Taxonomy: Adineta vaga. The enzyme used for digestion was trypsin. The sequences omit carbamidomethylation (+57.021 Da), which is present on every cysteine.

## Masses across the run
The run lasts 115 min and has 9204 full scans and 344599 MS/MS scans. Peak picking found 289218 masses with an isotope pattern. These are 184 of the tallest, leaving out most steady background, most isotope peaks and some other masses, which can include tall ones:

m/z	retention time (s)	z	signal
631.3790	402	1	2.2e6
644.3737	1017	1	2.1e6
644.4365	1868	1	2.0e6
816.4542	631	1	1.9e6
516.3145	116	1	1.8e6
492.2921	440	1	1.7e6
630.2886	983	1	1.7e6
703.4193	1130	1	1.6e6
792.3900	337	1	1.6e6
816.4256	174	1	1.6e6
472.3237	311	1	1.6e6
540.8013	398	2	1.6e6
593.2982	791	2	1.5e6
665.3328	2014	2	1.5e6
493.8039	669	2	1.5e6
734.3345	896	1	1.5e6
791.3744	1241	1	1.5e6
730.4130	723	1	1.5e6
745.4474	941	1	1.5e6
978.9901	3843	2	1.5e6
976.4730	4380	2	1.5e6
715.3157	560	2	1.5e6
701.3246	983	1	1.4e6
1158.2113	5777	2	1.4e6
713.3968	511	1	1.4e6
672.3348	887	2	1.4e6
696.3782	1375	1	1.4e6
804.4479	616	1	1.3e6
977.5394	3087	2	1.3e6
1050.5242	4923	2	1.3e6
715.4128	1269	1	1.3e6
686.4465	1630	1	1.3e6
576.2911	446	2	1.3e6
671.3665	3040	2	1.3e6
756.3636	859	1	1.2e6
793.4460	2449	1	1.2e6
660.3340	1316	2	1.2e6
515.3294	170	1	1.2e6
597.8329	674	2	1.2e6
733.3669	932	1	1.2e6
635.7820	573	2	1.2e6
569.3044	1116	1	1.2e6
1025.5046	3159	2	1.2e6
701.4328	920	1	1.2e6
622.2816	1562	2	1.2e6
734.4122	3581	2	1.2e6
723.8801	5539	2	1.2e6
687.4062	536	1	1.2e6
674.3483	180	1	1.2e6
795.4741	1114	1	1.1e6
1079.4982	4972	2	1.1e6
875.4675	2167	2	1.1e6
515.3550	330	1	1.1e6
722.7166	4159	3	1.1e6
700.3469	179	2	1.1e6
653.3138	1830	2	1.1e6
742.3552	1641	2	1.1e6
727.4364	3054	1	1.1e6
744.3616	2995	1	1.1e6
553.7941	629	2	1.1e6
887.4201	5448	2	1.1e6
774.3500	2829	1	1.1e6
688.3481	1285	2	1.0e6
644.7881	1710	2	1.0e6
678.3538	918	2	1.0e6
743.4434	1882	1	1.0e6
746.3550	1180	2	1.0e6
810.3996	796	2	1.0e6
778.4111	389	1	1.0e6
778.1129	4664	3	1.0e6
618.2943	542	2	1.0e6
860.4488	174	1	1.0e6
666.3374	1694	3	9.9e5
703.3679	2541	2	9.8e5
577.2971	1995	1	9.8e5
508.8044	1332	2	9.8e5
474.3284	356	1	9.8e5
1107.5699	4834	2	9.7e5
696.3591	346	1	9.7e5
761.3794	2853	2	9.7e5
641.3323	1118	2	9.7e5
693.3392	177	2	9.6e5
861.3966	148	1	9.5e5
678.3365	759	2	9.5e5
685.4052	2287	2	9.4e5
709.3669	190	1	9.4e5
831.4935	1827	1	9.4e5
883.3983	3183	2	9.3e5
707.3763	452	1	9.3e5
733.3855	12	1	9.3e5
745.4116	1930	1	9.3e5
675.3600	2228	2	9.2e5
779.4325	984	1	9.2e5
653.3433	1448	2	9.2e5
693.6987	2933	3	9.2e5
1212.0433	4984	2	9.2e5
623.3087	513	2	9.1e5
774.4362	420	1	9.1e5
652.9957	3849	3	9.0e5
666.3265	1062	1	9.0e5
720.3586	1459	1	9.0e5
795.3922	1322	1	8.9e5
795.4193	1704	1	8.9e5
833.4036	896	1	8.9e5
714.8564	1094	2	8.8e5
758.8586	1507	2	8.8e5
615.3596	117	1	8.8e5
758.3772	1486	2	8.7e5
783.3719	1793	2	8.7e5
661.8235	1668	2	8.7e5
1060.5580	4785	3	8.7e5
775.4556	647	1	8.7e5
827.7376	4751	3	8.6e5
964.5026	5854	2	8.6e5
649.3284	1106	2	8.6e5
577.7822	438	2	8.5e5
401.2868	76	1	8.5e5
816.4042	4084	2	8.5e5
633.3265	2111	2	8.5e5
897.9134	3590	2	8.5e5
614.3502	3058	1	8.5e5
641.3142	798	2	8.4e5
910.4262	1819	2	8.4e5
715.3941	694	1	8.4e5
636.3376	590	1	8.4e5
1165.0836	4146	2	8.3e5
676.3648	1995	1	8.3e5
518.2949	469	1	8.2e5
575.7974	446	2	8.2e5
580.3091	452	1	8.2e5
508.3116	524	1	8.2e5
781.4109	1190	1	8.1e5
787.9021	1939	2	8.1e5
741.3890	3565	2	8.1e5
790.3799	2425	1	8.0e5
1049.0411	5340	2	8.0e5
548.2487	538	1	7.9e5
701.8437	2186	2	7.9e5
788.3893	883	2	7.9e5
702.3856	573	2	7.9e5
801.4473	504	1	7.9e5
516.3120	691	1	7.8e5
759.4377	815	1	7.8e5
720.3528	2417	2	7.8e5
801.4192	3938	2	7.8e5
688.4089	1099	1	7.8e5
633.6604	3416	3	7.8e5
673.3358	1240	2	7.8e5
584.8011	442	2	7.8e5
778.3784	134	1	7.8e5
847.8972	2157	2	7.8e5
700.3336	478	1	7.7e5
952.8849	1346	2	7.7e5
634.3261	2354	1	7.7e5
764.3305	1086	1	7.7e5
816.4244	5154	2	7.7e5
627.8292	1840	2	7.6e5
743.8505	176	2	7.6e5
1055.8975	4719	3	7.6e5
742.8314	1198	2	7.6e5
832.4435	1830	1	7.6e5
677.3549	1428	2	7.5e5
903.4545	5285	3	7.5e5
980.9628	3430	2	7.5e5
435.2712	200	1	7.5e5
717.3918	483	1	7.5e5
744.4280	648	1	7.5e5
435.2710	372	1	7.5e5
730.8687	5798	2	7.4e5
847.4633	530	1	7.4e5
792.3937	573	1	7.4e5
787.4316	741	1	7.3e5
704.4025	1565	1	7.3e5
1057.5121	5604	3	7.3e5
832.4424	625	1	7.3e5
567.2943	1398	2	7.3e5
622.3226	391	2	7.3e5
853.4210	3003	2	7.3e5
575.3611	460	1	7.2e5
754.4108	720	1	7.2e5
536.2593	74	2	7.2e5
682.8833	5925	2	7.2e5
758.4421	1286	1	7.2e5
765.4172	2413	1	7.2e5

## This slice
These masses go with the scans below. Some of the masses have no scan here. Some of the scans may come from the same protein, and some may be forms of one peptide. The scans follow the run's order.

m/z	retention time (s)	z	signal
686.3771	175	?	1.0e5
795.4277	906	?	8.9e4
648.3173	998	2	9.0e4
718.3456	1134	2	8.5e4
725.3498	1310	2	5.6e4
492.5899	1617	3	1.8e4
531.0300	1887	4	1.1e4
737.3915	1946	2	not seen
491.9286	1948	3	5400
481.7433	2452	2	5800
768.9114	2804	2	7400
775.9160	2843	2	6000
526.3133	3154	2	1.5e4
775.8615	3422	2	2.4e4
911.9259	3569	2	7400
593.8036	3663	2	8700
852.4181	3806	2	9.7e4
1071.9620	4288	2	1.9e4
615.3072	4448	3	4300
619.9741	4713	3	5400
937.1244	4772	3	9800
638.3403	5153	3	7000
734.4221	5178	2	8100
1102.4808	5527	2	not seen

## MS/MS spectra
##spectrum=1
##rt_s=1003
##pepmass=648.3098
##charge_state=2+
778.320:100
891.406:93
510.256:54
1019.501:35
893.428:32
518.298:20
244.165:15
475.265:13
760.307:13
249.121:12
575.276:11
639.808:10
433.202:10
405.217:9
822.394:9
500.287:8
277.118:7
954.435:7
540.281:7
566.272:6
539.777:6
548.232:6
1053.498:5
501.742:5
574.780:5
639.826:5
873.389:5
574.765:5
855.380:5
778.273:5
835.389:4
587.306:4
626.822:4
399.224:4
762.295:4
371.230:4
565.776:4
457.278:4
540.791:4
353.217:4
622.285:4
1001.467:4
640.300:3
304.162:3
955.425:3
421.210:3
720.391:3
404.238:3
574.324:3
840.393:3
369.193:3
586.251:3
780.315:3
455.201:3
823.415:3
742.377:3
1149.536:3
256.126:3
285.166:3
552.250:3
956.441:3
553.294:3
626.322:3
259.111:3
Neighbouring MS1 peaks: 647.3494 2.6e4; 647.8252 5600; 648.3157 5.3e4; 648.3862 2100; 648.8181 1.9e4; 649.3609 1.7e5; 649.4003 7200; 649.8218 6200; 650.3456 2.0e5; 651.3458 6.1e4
Peak assignments: y2 at 304.162; y3 at 433.202; y4 at 548.232; y6 at 778.320; y7 at 891.406; y8 at 1019.501; y8²⁺ at 510.256; y9²⁺ at 574.780; b2 at 277.118; b3 at 405.217; b4 at 518.298; y6-H2O at 760.307; y7-H2O at 873.389; y8-NH3²⁺ at 501.742; y9-H2O²⁺ at 565.776; b2-H2O at 259.111; b4-H2O at 500.287; b9-H2O²⁺ at 552.250; a2 at 249.121; int. EKL-H2O at 353.217; int. EKL at 371.230
Candidate peptides:
* FEKLETDEER, probability 0.99

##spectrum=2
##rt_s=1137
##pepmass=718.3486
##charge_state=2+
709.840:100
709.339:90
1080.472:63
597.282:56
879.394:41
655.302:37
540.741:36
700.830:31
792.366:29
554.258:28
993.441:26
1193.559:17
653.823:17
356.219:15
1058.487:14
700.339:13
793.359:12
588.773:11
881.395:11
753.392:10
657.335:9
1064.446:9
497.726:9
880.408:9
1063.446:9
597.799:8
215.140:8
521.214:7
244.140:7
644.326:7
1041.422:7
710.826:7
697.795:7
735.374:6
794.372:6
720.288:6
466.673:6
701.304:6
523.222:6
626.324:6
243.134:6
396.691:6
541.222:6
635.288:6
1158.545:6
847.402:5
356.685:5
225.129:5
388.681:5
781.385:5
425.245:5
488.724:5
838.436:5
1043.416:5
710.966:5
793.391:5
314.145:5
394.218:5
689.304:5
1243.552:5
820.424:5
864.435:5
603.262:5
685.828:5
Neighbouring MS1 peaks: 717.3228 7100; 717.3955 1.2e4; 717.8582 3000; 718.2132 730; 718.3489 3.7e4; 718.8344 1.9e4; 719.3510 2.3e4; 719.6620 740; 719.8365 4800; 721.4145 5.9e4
Peak assignments: y4 at 554.258; y5 at 655.302; y6 at 792.366; y6²⁺ at 396.691; y7 at 879.394; y8 at 993.441; y9 at 1080.472; y9²⁺ at 540.741; y10 at 1193.559; y10²⁺ at 597.282; y11²⁺ at 653.823; b2 at 243.134; b3 at 356.219; b6 at 644.326; b7 at 781.385; y9-NH3 at 1063.446; y10-NH3²⁺ at 588.773; b4-H2O at 425.245; b11-H2O at 1243.552; a2 at 215.140; a7 at 753.392; precursor-H2O²⁺ at 709.339; precursor-H2O²⁺ iso1 at 709.840; y9-NH3 iso1 at 1064.446
Candidate peptides:
* ELLSNSHTYSER, probability 0.99

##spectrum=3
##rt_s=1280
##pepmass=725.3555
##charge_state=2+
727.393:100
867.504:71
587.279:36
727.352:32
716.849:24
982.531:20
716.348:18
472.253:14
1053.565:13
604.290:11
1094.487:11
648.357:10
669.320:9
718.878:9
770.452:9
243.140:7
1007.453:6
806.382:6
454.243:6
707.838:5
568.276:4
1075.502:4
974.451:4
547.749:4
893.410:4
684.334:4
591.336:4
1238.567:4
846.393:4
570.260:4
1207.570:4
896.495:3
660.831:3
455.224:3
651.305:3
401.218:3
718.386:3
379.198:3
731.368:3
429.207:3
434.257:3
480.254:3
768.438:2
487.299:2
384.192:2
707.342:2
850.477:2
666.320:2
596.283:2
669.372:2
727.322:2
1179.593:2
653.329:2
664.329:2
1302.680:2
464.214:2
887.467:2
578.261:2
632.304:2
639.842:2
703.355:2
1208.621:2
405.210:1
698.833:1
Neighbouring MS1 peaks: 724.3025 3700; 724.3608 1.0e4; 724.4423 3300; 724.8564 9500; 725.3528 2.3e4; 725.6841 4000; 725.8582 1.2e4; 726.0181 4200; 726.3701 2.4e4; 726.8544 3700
Peak assignments: y3 at 405.210; y4 at 568.276; y5 at 669.320; y6 at 806.382; y7 at 893.410; y8 at 1007.453; y9 at 1094.487; y9²⁺ at 547.749; y10 at 1207.570; y10²⁺ at 604.290; y11²⁺ at 660.831; y5-H2O at 651.305; precursor-H2O²⁺ at 716.348; precursor-H2O²⁺ iso1 at 716.849
Candidate peptides:
* ELLSNSHTYTER, probability 0.99

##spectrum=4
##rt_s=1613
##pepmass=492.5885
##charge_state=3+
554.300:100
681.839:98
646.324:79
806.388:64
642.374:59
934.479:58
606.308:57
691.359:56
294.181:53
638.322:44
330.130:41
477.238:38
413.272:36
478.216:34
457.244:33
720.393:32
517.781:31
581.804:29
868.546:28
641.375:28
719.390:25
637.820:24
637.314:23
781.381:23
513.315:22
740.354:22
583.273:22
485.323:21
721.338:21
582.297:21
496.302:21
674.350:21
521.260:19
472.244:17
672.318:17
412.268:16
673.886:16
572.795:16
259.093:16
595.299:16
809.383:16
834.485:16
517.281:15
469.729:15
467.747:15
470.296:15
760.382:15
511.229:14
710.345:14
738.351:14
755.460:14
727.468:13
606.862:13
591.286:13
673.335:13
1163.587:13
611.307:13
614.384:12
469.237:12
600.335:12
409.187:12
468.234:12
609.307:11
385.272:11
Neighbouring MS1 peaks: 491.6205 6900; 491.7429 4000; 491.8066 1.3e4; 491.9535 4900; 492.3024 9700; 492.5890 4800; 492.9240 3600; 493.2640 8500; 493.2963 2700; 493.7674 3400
Peak assignments: y2 at 294.181; y3 at 457.244; y4 at 554.300; y5 at 691.359; y6 at 806.388; y7 at 934.479; y7²⁺ at 467.747; y8²⁺ at 517.281; y9²⁺ at 581.804; y10²⁺ at 646.324; y11²⁺ at 681.839; y9-H2O²⁺ at 572.795; y10-H2O²⁺ at 637.314; y10-NH3²⁺ at 637.820; y11-NH3²⁺ at 673.335; b10-NH3²⁺ at 583.273; int. AEE at 330.130; int. EVKD at 472.244
Candidate peptides:
* LAEEVKDHPYFK, probability 0.99

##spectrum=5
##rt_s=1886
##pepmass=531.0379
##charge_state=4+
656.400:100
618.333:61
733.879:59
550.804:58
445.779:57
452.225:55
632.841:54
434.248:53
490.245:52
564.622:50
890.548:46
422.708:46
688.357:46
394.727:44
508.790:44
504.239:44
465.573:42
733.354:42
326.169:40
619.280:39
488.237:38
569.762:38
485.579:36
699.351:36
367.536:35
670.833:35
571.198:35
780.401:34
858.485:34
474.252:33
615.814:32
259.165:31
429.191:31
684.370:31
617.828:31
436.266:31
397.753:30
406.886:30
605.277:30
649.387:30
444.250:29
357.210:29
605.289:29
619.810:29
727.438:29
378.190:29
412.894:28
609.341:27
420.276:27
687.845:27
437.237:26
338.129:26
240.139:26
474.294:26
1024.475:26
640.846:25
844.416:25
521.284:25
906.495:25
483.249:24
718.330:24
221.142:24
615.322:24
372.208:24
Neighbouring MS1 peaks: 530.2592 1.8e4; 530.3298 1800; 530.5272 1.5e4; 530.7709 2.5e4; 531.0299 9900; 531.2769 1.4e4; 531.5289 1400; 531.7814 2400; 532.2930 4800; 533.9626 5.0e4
Peak assignments: y6 at 656.400; y7 at 727.438; y8 at 858.485; y15²⁺ at 780.401; b6 at 649.387; b11²⁺ at 550.804; b11³⁺ at 367.536; b13³⁺ at 465.573; b16³⁺ at 564.622; b8-NH3²⁺ at 394.727
Candidate peptides:
* KKPHASVGTHGYMAPEVLAK, probability 0.75

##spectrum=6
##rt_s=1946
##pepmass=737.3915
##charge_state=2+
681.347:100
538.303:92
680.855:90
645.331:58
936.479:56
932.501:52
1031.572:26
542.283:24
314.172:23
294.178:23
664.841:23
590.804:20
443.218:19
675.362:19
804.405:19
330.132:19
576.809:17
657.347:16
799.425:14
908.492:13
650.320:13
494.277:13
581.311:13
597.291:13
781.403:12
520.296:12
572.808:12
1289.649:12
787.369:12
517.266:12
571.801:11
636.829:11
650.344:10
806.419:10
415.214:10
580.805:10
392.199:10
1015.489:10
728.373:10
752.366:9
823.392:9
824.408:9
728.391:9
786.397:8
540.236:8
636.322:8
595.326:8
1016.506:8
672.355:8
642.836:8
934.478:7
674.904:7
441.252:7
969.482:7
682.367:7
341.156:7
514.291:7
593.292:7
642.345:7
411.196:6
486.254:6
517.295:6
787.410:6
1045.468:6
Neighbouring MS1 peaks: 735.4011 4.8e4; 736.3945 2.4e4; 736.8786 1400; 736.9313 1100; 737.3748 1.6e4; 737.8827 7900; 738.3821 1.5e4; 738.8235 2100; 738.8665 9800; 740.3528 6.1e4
Peak assignments: y2 at 294.178; y3 at 441.252; y4 at 538.303; y5 at 675.362; y6 at 804.405; y7 at 932.501; y8 at 1031.572; y9²⁺ at 580.805; y10 at 1289.649; y10²⁺ at 645.331; y11²⁺ at 680.855; b3 at 314.172; b4 at 443.218; b5 at 542.283; b7 at 799.425; b8 at 936.479; b9²⁺ at 517.266; b10²⁺ at 590.804; y4-H2O at 520.296; y6-H2O at 786.397; y6-NH3 at 787.369; y9-H2O²⁺ at 571.801; y10-H2O²⁺ at 636.322; b7-H2O at 781.403; b9-NH3 at 1016.506; a5 at 514.291; precursor-H2O²⁺ at 728.391; int. AEE at 330.132; int. PFF at 392.199; int. EEVK at 486.254; int. VKEH at 494.277; y9²⁺ iso1 at 581.311; y10-H2O²⁺ iso1 at 636.829
Candidate peptides:
* IAEEVKEHPFFK, probability 0.99

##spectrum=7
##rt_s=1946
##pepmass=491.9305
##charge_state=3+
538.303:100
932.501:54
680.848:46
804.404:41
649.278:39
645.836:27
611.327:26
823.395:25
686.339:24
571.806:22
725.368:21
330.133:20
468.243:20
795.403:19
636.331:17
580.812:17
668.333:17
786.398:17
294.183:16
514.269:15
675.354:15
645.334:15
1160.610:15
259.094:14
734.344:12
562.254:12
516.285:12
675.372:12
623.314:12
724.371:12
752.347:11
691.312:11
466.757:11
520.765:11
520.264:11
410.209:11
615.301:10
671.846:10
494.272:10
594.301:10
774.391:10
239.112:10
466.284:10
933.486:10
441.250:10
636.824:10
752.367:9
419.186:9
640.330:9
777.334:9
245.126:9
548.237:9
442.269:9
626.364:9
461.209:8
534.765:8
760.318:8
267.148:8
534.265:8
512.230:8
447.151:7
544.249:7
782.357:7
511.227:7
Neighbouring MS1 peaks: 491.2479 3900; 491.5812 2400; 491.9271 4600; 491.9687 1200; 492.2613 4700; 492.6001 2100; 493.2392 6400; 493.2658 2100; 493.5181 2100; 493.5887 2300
The same neutral mass as scan 6, in a different charge state and at about the same time. The peaks in common include that scan's y3, y4, y5, y6, y7, y9²⁺, y10²⁺ and y11²⁺.
Peak assignments: y2 at 294.183; y3 at 441.250; y4 at 538.303; y5 at 675.354; y6 at 804.404; y7 at 932.501; y7²⁺ at 466.757; y8²⁺ at 516.285; y9 at 1160.610; y9²⁺ at 580.812; y10²⁺ at 645.334; y11²⁺ at 680.848; y6-H2O at 786.398; y9-H2O²⁺ at 571.806; y10-H2O²⁺ at 636.331; y10-NH3²⁺ at 636.824; y11-H2O²⁺ at 671.846; int. EE at 259.094; int. AEE at 330.133; int. VKEH at 494.272; int. EHPF at 511.227
Candidate peptides:
* IAEEVKEHPFFK, probability 0.99

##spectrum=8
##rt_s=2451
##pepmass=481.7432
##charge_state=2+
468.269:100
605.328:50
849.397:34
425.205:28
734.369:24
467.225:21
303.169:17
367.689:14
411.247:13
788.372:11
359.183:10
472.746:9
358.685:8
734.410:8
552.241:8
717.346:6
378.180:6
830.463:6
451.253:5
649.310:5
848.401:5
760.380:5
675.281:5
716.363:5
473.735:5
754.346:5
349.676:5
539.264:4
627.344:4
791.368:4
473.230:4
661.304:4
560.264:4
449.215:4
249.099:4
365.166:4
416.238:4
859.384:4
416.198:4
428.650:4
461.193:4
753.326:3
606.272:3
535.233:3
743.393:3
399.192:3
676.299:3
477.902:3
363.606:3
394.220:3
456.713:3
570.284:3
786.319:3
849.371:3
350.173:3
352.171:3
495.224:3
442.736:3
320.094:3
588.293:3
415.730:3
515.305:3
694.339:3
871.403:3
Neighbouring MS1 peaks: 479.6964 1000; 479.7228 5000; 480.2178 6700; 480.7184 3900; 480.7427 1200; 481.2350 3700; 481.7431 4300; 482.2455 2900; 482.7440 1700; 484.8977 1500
Peak assignments: y3 at 411.247; y4 at 468.269; y5 at 605.328; y5²⁺ at 303.169; y6 at 734.369; y6²⁺ at 367.689; y7 at 849.397; y7²⁺ at 425.205; b4 at 495.224; b5 at 552.241; b7 at 788.372; y3-NH3 at 394.220; y6-H2O at 716.363; y6-NH3 at 717.346; y6-H2O²⁺ at 358.685; y7-H2O²⁺ at 416.198; a4 at 467.225; a7 at 760.380; precursor-NH3²⁺ at 473.230; int. EHGH at 461.193; precursor-NH3²⁺ iso1 at 473.735
Candidate peptides:
* LDEHGHVR, probability 0.99

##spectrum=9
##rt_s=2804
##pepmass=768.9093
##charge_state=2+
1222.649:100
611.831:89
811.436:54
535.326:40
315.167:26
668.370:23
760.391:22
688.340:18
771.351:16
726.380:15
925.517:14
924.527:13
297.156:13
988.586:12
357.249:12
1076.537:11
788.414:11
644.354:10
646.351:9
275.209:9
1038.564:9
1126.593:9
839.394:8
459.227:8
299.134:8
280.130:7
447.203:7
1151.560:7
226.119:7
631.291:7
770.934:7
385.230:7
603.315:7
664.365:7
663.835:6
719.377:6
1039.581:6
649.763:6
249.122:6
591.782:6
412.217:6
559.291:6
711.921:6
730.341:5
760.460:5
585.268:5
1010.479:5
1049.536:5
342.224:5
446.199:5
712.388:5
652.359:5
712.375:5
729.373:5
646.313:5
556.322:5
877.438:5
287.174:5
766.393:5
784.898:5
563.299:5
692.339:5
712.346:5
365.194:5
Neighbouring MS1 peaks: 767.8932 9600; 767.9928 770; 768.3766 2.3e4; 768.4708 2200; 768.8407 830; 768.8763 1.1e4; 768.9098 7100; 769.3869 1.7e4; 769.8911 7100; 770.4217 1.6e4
Peak assignments: y2 at 275.209; y4 at 535.326; y5 at 664.365; y6 at 811.436; y7 at 924.527; y8 at 1038.564; y9²⁺ at 563.299; y10 at 1222.649; y10²⁺ at 611.831; y11²⁺ at 668.370; b3 at 315.167; b4 at 412.217; b7 at 726.380; y5-H2O at 646.351; y10-NH3²⁺ at 603.315; b3-H2O at 297.156; a3 at 287.174; precursor-NH3²⁺ at 760.391; int. PSN at 299.134; int. PSNLF at 559.291
Candidate peptides:
* NSLPSNLFEPYKK, probability 0.99

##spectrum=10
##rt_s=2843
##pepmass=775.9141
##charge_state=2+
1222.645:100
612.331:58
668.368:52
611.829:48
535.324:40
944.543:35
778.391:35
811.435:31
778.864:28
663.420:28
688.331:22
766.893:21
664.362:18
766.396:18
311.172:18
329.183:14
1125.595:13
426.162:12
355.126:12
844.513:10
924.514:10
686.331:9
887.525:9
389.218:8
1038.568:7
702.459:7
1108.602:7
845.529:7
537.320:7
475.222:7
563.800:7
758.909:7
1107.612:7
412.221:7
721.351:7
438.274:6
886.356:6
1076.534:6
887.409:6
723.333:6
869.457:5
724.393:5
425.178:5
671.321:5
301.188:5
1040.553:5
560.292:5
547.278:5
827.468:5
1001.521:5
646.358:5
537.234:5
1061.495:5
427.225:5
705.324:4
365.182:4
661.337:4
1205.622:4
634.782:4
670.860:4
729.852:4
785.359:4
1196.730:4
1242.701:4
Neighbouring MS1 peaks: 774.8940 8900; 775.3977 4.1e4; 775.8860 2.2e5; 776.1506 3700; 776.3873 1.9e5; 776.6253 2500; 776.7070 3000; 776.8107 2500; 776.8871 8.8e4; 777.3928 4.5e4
Peak assignments: y3 at 438.274; y4 at 535.324; y5 at 664.362; y6 at 811.435; y7 at 924.514; y8 at 1038.568; y9 at 1125.595; y10 at 1222.645; y10²⁺ at 611.829; y11²⁺ at 668.368; b3 at 329.183; y5-H2O at 646.358; y10-NH3 at 1205.622; b3-H2O at 311.172; b8-H2O at 869.457; a3 at 301.188; int. PYK at 389.218; int. LPSN at 412.221; int. FEPY at 537.234; int. PSNLFE at 688.331; y10²⁺ iso1 at 612.331
Candidate peptides:
* NTLPSNLFEPYKK, probability 0.99

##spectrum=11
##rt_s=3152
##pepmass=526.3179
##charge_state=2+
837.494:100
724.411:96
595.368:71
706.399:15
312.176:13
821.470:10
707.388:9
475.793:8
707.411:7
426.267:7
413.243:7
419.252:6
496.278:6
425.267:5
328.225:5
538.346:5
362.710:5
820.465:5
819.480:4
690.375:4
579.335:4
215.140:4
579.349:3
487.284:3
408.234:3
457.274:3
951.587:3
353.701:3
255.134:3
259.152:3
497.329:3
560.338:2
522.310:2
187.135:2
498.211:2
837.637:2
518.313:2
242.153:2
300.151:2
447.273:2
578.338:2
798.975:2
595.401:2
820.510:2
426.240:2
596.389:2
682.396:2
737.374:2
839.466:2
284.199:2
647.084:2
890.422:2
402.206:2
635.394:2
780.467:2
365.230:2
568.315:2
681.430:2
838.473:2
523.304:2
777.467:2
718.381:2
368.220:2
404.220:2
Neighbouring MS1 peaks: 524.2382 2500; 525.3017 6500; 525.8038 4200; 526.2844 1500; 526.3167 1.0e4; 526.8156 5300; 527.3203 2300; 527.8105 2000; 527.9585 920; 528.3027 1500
Peak assignments: y2 at 312.176; y3 at 425.267; y4 at 538.346; y5 at 595.368; y6 at 724.411; y6²⁺ at 362.710; y7 at 837.494; y7²⁺ at 419.252; y8²⁺ at 475.793; b2 at 215.140; b3 at 328.225; y3-NH3 at 408.234; y5-NH3 at 578.338; y6-H2O at 706.399; y6-NH3 at 707.388; y6-H2O²⁺ at 353.701; y7-H2O at 819.480; y7-NH3 at 820.465; b5-H2O at 496.278; int. GLL at 284.199; int. LLEG at 413.243
Candidate peptides:
* TLLEGLLHR, probability 0.99

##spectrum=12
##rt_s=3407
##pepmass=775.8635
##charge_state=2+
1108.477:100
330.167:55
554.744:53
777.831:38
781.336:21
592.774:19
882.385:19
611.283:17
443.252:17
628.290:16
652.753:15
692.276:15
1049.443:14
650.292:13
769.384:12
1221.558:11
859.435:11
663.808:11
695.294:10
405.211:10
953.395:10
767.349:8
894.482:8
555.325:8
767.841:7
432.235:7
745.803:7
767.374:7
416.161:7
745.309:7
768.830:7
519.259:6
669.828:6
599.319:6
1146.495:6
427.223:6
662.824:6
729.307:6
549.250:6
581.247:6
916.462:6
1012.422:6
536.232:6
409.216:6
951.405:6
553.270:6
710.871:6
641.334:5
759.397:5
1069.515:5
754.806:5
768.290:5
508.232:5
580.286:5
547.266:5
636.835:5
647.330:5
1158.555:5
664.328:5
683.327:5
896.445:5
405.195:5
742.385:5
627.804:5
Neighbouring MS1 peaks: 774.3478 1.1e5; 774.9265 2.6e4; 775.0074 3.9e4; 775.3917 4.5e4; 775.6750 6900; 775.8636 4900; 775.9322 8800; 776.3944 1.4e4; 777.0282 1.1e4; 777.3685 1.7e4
Peak assignments: y4 at 549.250; y5 at 650.292; y6 at 781.336; y7 at 882.385; y9 at 1108.477; y9²⁺ at 554.744; y10 at 1221.558; y10²⁺ at 611.283; b3 at 330.167; b4 at 443.252; precursor-NH3²⁺ at 767.349
Candidate peptides:
* SIELPETMTNEMR, probability 0.99

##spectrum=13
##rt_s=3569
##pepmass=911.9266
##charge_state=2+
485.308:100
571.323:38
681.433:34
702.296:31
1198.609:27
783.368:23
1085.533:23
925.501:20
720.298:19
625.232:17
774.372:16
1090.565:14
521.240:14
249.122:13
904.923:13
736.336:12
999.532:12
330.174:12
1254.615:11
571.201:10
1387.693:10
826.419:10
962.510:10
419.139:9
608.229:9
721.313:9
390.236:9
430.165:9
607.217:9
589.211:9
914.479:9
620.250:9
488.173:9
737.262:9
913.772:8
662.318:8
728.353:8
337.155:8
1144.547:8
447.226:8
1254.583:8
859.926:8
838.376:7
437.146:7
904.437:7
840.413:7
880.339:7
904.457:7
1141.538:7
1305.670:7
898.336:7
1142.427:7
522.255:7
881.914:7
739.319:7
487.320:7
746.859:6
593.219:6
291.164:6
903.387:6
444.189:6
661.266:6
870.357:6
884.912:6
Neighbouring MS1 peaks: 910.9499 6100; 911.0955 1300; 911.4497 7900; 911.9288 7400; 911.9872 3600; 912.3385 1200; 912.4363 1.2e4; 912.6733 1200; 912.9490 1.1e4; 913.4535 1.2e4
Peak assignments: y4 at 485.308; y6 at 681.433; y8 at 925.501; y9 at 1085.533; y10 at 1198.609; b3 at 437.146; b5 at 625.232; b7 at 898.336; b9 at 1142.427; b3-H2O at 419.139; b5-H2O at 607.217; b6-H2O at 720.298; b7-H2O at 880.339; a2 at 249.122
Candidate peptides:
* EFCSTLCDEPVPQLK, probability 0.90

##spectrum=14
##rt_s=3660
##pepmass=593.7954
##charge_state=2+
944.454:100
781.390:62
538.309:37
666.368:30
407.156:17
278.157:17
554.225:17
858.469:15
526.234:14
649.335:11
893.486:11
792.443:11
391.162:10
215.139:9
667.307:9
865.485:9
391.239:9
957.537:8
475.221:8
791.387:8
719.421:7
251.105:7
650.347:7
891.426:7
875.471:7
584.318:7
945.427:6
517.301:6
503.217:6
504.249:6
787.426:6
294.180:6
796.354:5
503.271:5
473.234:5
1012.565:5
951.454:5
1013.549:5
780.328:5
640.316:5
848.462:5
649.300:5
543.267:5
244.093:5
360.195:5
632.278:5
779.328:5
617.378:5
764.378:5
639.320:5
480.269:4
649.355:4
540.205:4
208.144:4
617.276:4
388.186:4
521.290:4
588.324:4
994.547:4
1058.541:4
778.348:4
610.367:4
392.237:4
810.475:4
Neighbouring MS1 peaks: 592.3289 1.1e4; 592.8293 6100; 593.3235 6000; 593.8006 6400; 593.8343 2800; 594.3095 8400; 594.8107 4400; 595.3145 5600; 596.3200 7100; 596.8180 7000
Peak assignments: y2 at 278.157; y3 at 391.239; y4 at 538.309; y5 at 666.368; y6 at 781.390; y7 at 944.454; b6 at 796.354; y5-NH3 at 649.335; b3-H2O at 388.186; b4-H2O at 503.217; b6-H2O at 778.348; b6-NH3 at 779.328; b7-H2O at 891.426; a2 at 215.139; int. DQ at 244.093; int. DQF at 391.162; int. YDQ at 407.156; int. DQFI at 504.249; int. YDQF at 554.225
Candidate peptides:
* EIYDQFIMK, probability 0.99

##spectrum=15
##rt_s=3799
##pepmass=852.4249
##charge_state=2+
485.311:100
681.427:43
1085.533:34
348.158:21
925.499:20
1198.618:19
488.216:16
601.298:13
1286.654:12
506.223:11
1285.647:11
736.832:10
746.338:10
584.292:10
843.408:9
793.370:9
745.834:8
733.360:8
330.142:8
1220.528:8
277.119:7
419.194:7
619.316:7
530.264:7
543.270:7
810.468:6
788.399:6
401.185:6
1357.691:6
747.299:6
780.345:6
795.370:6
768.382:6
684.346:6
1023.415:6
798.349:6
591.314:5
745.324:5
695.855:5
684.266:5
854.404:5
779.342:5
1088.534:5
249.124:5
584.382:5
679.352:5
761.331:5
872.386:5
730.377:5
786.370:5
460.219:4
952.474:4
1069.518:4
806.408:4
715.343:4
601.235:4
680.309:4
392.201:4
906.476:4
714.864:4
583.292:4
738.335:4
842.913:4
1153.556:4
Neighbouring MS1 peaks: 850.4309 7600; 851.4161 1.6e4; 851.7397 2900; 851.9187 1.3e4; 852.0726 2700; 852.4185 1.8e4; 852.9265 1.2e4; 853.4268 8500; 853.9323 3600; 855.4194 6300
Peak assignments: y4 at 485.311; y5 at 584.382; y6 at 681.427; y7 at 810.468; y8 at 925.499; y9 at 1085.533; y9²⁺ at 543.270; y10 at 1198.618; y11 at 1285.647; b2 at 277.119; b3 at 348.158; b4 at 419.194; b5 at 506.223; b6 at 619.316; b7 at 779.342; b9 at 1023.415; b3-H2O at 330.142; b4-H2O at 401.185; b5-H2O at 488.216; b6-H2O at 601.298; b7-H2O at 761.331; a2 at 249.124; a6 at 591.314; precursor-H2O²⁺ at 843.408; y11 iso1 at 1286.654
Candidate peptides:
* EFAASLCDEPVPQLK, probability 0.99

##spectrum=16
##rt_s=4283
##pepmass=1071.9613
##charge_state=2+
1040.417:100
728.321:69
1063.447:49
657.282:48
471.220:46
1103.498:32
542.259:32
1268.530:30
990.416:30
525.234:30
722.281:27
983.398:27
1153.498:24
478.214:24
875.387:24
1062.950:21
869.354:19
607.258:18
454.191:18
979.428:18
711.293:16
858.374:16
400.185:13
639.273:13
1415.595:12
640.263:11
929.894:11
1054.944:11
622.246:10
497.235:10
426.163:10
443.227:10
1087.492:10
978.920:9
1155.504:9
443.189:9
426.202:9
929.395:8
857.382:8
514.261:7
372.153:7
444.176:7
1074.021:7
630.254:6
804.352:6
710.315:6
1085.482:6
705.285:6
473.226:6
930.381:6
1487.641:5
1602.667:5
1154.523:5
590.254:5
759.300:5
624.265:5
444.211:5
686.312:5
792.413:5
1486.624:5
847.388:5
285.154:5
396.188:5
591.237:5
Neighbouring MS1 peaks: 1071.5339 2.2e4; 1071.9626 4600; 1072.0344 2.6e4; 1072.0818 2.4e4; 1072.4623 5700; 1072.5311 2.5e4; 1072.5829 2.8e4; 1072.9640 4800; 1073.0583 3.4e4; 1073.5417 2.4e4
Peak assignments: y4 at 478.214; y5 at 607.258; y6 at 722.281; y7 at 869.354; y8 at 983.398; y9 at 1040.417; y10 at 1153.498; y11 at 1268.530; y12 at 1415.595; y13 at 1486.624; y17²⁺ at 929.395; y18²⁺ at 978.920; b4 at 400.185; b5 at 471.220; b6 at 542.259; b7 at 657.282; b8 at 728.321; b9 at 875.387; b10 at 990.416; b11 at 1103.498; b5-NH3 at 454.191; b6-NH3 at 525.234; b7-H2O at 639.273; b7-NH3 at 640.263; b8-H2O at 710.315; b8-NH3 at 711.293; b9-H2O at 857.382; b9-NH3 at 858.374; b11-H2O at 1085.482; a5 at 443.227; a6 at 514.261; precursor-H2O²⁺ at 1062.950; precursor-NH3²⁺ at 1063.447; int. VNA at 285.154; int. NAAD at 372.153; y17²⁺ iso1 at 929.894; y18²⁺ iso1 at 979.428
Candidate peptides:
* GEVNAADAFDIGNFDEDDTK, probability 0.99

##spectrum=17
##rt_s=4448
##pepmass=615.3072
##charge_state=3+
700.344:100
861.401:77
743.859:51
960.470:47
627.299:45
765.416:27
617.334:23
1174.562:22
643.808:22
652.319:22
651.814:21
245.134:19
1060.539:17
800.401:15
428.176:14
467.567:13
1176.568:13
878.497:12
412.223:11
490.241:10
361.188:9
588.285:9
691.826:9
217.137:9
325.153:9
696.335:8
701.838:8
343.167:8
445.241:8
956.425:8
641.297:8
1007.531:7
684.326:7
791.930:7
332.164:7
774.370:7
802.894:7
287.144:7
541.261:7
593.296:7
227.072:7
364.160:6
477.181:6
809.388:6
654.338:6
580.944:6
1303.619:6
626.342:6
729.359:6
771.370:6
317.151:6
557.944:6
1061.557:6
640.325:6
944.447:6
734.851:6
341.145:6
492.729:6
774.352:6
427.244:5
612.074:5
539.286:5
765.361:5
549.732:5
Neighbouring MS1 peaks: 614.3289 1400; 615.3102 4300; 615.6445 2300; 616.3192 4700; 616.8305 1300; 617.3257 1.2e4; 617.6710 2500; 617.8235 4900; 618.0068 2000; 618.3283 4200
Peak assignments: y3 at 490.241; y4 at 627.299; y5 at 774.370; y6 at 861.401; y7 at 960.470; y9 at 1174.562; y10²⁺ at 651.814; y11²⁺ at 700.344; y12²⁺ at 743.859; y13²⁺ at 800.401; b2 at 245.134; y11-NH3²⁺ at 691.826; y12-H2O²⁺ at 734.851; a2 at 217.137; int. MLS at 332.164; int. PQD at 341.145; int. SPQD at 428.176; int. PQDVV at 539.286; y10²⁺ iso1 at 652.319
Candidate peptides:
* LMLSPQDVVSFHEWR, probability 0.99

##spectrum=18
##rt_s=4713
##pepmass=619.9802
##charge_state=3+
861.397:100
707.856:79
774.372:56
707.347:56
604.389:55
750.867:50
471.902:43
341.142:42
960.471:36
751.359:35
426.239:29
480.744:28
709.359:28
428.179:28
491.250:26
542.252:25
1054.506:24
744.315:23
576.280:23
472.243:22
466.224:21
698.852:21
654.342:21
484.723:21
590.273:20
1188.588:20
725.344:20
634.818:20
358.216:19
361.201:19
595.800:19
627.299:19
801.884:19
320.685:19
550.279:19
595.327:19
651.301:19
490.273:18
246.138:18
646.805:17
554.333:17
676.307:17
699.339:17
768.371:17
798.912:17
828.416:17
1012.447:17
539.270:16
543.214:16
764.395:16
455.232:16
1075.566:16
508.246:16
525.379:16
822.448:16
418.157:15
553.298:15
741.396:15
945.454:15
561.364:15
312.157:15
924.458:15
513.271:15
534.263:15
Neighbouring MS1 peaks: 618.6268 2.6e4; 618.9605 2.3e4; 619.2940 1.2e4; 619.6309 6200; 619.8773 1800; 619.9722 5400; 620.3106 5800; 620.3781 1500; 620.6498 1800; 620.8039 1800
Peak assignments: none
Candidate peptides: no peptide assigned

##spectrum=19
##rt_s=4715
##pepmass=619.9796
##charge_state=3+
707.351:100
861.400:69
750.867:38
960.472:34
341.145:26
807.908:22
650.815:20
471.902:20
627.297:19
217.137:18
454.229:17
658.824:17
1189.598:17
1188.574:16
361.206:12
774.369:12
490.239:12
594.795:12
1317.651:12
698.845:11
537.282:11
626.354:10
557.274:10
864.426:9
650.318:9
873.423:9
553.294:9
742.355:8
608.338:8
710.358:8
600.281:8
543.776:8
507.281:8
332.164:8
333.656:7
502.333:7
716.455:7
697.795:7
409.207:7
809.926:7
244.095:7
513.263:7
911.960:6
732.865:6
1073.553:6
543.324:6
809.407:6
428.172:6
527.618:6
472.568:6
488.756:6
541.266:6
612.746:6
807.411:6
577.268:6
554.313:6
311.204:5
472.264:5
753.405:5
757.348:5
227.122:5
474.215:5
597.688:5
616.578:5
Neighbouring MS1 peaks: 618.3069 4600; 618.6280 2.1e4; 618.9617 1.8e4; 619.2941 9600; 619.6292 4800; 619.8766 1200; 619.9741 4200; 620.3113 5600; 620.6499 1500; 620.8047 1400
Peak assignments: none
Candidate peptides: not identified

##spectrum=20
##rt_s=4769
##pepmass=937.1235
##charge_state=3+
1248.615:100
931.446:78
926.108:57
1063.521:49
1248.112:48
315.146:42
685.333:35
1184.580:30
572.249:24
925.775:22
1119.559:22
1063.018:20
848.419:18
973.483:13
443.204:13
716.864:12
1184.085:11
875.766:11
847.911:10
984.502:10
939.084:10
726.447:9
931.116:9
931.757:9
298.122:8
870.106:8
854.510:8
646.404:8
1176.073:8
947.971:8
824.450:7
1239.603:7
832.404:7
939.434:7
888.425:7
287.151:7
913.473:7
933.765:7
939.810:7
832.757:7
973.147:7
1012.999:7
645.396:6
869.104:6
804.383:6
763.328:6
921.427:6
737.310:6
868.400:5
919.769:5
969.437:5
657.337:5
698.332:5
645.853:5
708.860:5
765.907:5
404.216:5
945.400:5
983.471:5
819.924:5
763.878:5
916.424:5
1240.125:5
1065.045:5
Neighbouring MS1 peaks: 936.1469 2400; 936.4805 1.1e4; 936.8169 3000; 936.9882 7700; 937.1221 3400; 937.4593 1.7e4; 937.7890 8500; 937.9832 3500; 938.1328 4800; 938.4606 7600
Peak assignments: y3 at 404.216; y5 at 645.396; y12²⁺ at 716.864; y14²⁺ at 847.911; y16²⁺ at 947.971; y18²⁺ at 1063.018; y19²⁺ at 1119.559; y20²⁺ at 1184.085; y21²⁺ at 1248.112; b2 at 315.146; b3 at 443.204; b4 at 572.249; b5 at 685.333; y8-NH3 at 973.483; y11-H2O²⁺ at 657.337; y21-NH3²⁺ at 1239.603; b2-NH3 at 298.122; a2 at 287.151; precursor-H2O³⁺ at 931.116; precursor-NH3³⁺ at 931.446; y14²⁺ iso1 at 848.419; y18²⁺ iso1 at 1063.521; y20²⁺ iso1 at 1184.580; y21²⁺ iso1 at 1248.615
Candidate peptides:
* WQQEITETVFDTVNQETDKIEQK, probability 0.90

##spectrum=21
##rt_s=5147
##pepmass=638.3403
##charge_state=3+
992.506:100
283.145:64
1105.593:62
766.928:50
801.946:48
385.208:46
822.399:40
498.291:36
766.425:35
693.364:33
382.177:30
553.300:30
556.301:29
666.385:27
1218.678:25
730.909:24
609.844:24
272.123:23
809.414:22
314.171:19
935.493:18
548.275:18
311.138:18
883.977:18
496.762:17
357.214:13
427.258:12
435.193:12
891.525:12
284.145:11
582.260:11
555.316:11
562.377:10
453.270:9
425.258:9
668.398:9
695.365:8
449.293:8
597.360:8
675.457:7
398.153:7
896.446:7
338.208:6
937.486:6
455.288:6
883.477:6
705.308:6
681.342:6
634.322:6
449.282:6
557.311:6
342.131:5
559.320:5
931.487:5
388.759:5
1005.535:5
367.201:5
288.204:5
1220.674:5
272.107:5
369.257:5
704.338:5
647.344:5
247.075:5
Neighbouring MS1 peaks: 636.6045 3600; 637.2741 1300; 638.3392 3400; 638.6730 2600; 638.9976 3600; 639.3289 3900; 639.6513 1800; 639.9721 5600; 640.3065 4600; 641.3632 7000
Peak assignments: y2 at 288.204; y3 at 425.258; y4 at 556.301; y5 at 693.364; y6 at 822.399; y7 at 935.493; y8 at 992.506; y8²⁺ at 496.762; y9 at 1105.593; y9²⁺ at 553.300; y10 at 1218.678; y10²⁺ at 609.844; y11²⁺ at 666.385; y12²⁺ at 730.909; y13²⁺ at 766.425; y14²⁺ at 801.946; y15²⁺ at 883.477; b2 at 311.138; b3 at 382.177; b5 at 582.260; b11 at 1220.674; a2 at 283.145; int. AAE at 272.123; int. AEI at 314.171; int. AAEI at 385.208; int. EHM at 398.153; int. AEII at 427.258; y13²⁺ iso1 at 766.928
Candidate peptides:
* FYAAEIILGLEHMHLR, probability 0.99

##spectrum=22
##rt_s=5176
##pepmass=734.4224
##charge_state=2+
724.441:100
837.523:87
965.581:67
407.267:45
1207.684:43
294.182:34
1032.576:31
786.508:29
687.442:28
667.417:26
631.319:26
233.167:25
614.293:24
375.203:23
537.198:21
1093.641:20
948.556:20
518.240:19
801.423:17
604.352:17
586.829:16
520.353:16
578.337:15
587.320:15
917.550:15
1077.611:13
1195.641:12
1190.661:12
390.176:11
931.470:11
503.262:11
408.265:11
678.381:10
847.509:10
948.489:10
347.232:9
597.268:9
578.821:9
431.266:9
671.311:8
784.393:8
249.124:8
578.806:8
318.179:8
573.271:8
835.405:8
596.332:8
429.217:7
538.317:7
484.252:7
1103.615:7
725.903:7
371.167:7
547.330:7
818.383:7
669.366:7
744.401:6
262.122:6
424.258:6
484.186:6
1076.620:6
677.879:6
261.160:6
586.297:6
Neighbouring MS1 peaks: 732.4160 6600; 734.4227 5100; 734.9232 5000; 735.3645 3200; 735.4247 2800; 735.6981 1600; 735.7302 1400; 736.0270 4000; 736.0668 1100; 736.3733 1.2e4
Peak assignments: y2 at 294.182; y3 at 407.267; y4 at 520.353; y5 at 667.417; y6 at 724.441; y7 at 837.523; y8 at 965.581; y9 at 1093.641; y9²⁺ at 547.330; y10 at 1207.684; y10²⁺ at 604.352; y11²⁺ at 677.879; b2 at 261.160; b3 at 375.203; b4 at 503.262; b5 at 631.319; b6 at 744.401; b7 at 801.423; b8 at 948.489; y8-NH3 at 948.556; y9-NH3 at 1076.620; y10-NH3 at 1190.661; y11-NH3²⁺ at 669.366; b5-NH3 at 614.293; b7-NH3 at 784.393; b8-NH3 at 931.470; a2 at 233.167; precursor-NH3²⁺ at 725.903; int. IGF at 318.179; int. NQQ at 371.167; int. FNQ at 390.176; int. IGFL at 431.266; int. NQQI at 484.252; int. FNQQ at 518.240
Candidate peptides:
* IFNQQIGFLLFK, probability 0.99

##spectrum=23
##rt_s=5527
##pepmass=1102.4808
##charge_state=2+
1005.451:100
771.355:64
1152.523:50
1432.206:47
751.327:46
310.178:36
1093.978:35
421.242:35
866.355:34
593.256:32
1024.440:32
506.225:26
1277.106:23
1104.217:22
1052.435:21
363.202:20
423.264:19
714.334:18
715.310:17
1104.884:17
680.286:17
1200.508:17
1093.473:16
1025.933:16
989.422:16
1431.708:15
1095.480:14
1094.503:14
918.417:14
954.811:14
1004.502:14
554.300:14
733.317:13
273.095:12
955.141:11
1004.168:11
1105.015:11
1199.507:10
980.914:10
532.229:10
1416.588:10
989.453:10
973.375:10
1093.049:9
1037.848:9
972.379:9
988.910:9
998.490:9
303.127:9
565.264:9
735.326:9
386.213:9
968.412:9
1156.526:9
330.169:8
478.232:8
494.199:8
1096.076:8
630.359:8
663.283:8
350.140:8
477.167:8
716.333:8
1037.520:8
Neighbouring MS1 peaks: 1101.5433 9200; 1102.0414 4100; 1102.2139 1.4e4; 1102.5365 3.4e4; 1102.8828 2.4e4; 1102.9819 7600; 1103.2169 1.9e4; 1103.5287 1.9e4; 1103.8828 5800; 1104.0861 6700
Peak assignments: y2 at 310.178; y3 at 423.264; y4 at 554.300; y5 at 714.334; y6 at 771.355; y7 at 918.417; y8 at 1005.451; y9 at 1152.523; y16²⁺ at 988.910; y17²⁺ at 1024.440; b5 at 506.225; b6 at 593.256; b7 at 680.286; b8 at 751.327; b9 at 866.355; b10 at 1052.435; b11 at 1199.507; b8-H2O at 733.317; a5 at 478.232; a6 at 565.264; precursor-H2O²⁺ at 1093.473; precursor-NH3²⁺ at 1093.978
Candidate peptides:
* GVAYDSSADWFSFGCMLYK, probability 0.99

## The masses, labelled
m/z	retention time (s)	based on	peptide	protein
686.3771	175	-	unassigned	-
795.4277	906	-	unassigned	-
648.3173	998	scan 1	FEKLETDEER	G protein-coupled receptor kinase (A0A815ACF4)
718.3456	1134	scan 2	ELLSNSHTYSER	G protein-coupled receptor kinase (A0A815ACF4)
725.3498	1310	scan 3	ELLSNSHTYTER	a variant or close relative of G protein-coupled receptor kinase (A0A815ACF4)
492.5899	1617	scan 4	LAEEVKDHPYFK	G protein-coupled receptor kinase (A0A815ACF4)
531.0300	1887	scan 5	KKPHASVGTHGYMAPEVLAK (uncertain)	G protein-coupled receptor kinase (A0A815ACF4), if the peptide is right
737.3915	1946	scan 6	IAEEVKEHPFFK	a variant or close relative of G protein-coupled receptor kinase (A0A815ACF4)
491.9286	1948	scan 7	IAEEVKEHPFFK	a variant or close relative of G protein-coupled receptor kinase (A0A815ACF4)
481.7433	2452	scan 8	LDEHGHVR	G protein-coupled receptor kinase (A0A815ACF4)
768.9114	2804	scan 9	NSLPSNLFEPYKK	G protein-coupled receptor kinase (A0A815ACF4)
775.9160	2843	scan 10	NTLPSNLFEPYKK	a variant or close relative of G protein-coupled receptor kinase (A0A815ACF4)
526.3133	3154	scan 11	TLLEGLLHR	G protein-coupled receptor kinase (A0A815ACF4)
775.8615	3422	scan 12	SIELPETMTNEMR	a variant or close relative of G protein-coupled receptor kinase (A0A815ACF4)
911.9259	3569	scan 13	EFCSTLCDEPVPQLK	a variant or close relative of G protein-coupled receptor kinase (A0A815ACF4)
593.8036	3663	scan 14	EIYDQFIMK	G protein-coupled receptor kinase (A0A815ACF4)
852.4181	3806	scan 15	EFAASLCDEPVPQLK	G protein-coupled receptor kinase (A0A815ACF4)
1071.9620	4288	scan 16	GEVNAADAFDIGNFDEDDTK	G protein-coupled receptor kinase (A0A815ACF4)
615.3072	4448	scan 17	LMLSPQDVVSFHEWR	a variant or close relative of G protein-coupled receptor kinase (A0A815ACF4)
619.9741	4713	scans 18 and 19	unassigned	-
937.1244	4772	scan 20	WQQEITETVFDTVNQETDKIEQK	a variant or close relative of G protein-coupled receptor kinase (A0A815ACF4)
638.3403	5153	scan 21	FYAAEIILGLEHMHLR	G protein-coupled receptor kinase (A0A815ACF4)
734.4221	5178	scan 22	IFNQQIGFLLFK	G protein-coupled receptor kinase (A0A815ACF4)
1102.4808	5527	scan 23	GVAYDSSADWFSFGCMLYK	G protein-coupled receptor kinase (A0A815ACF4)

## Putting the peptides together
- Scans 1, 2, 3, 4, 6, 7, 8, 9, 10, 11, 12, 13, 14, 15, 16, 17, 20, 21, 22 and 23: 19 peptides of G protein-coupled receptor kinase (EDS130_LOCUS28328, A0A815ACF4, Adineta ricciae) or of its close relatives. Scan 5 may belong here too.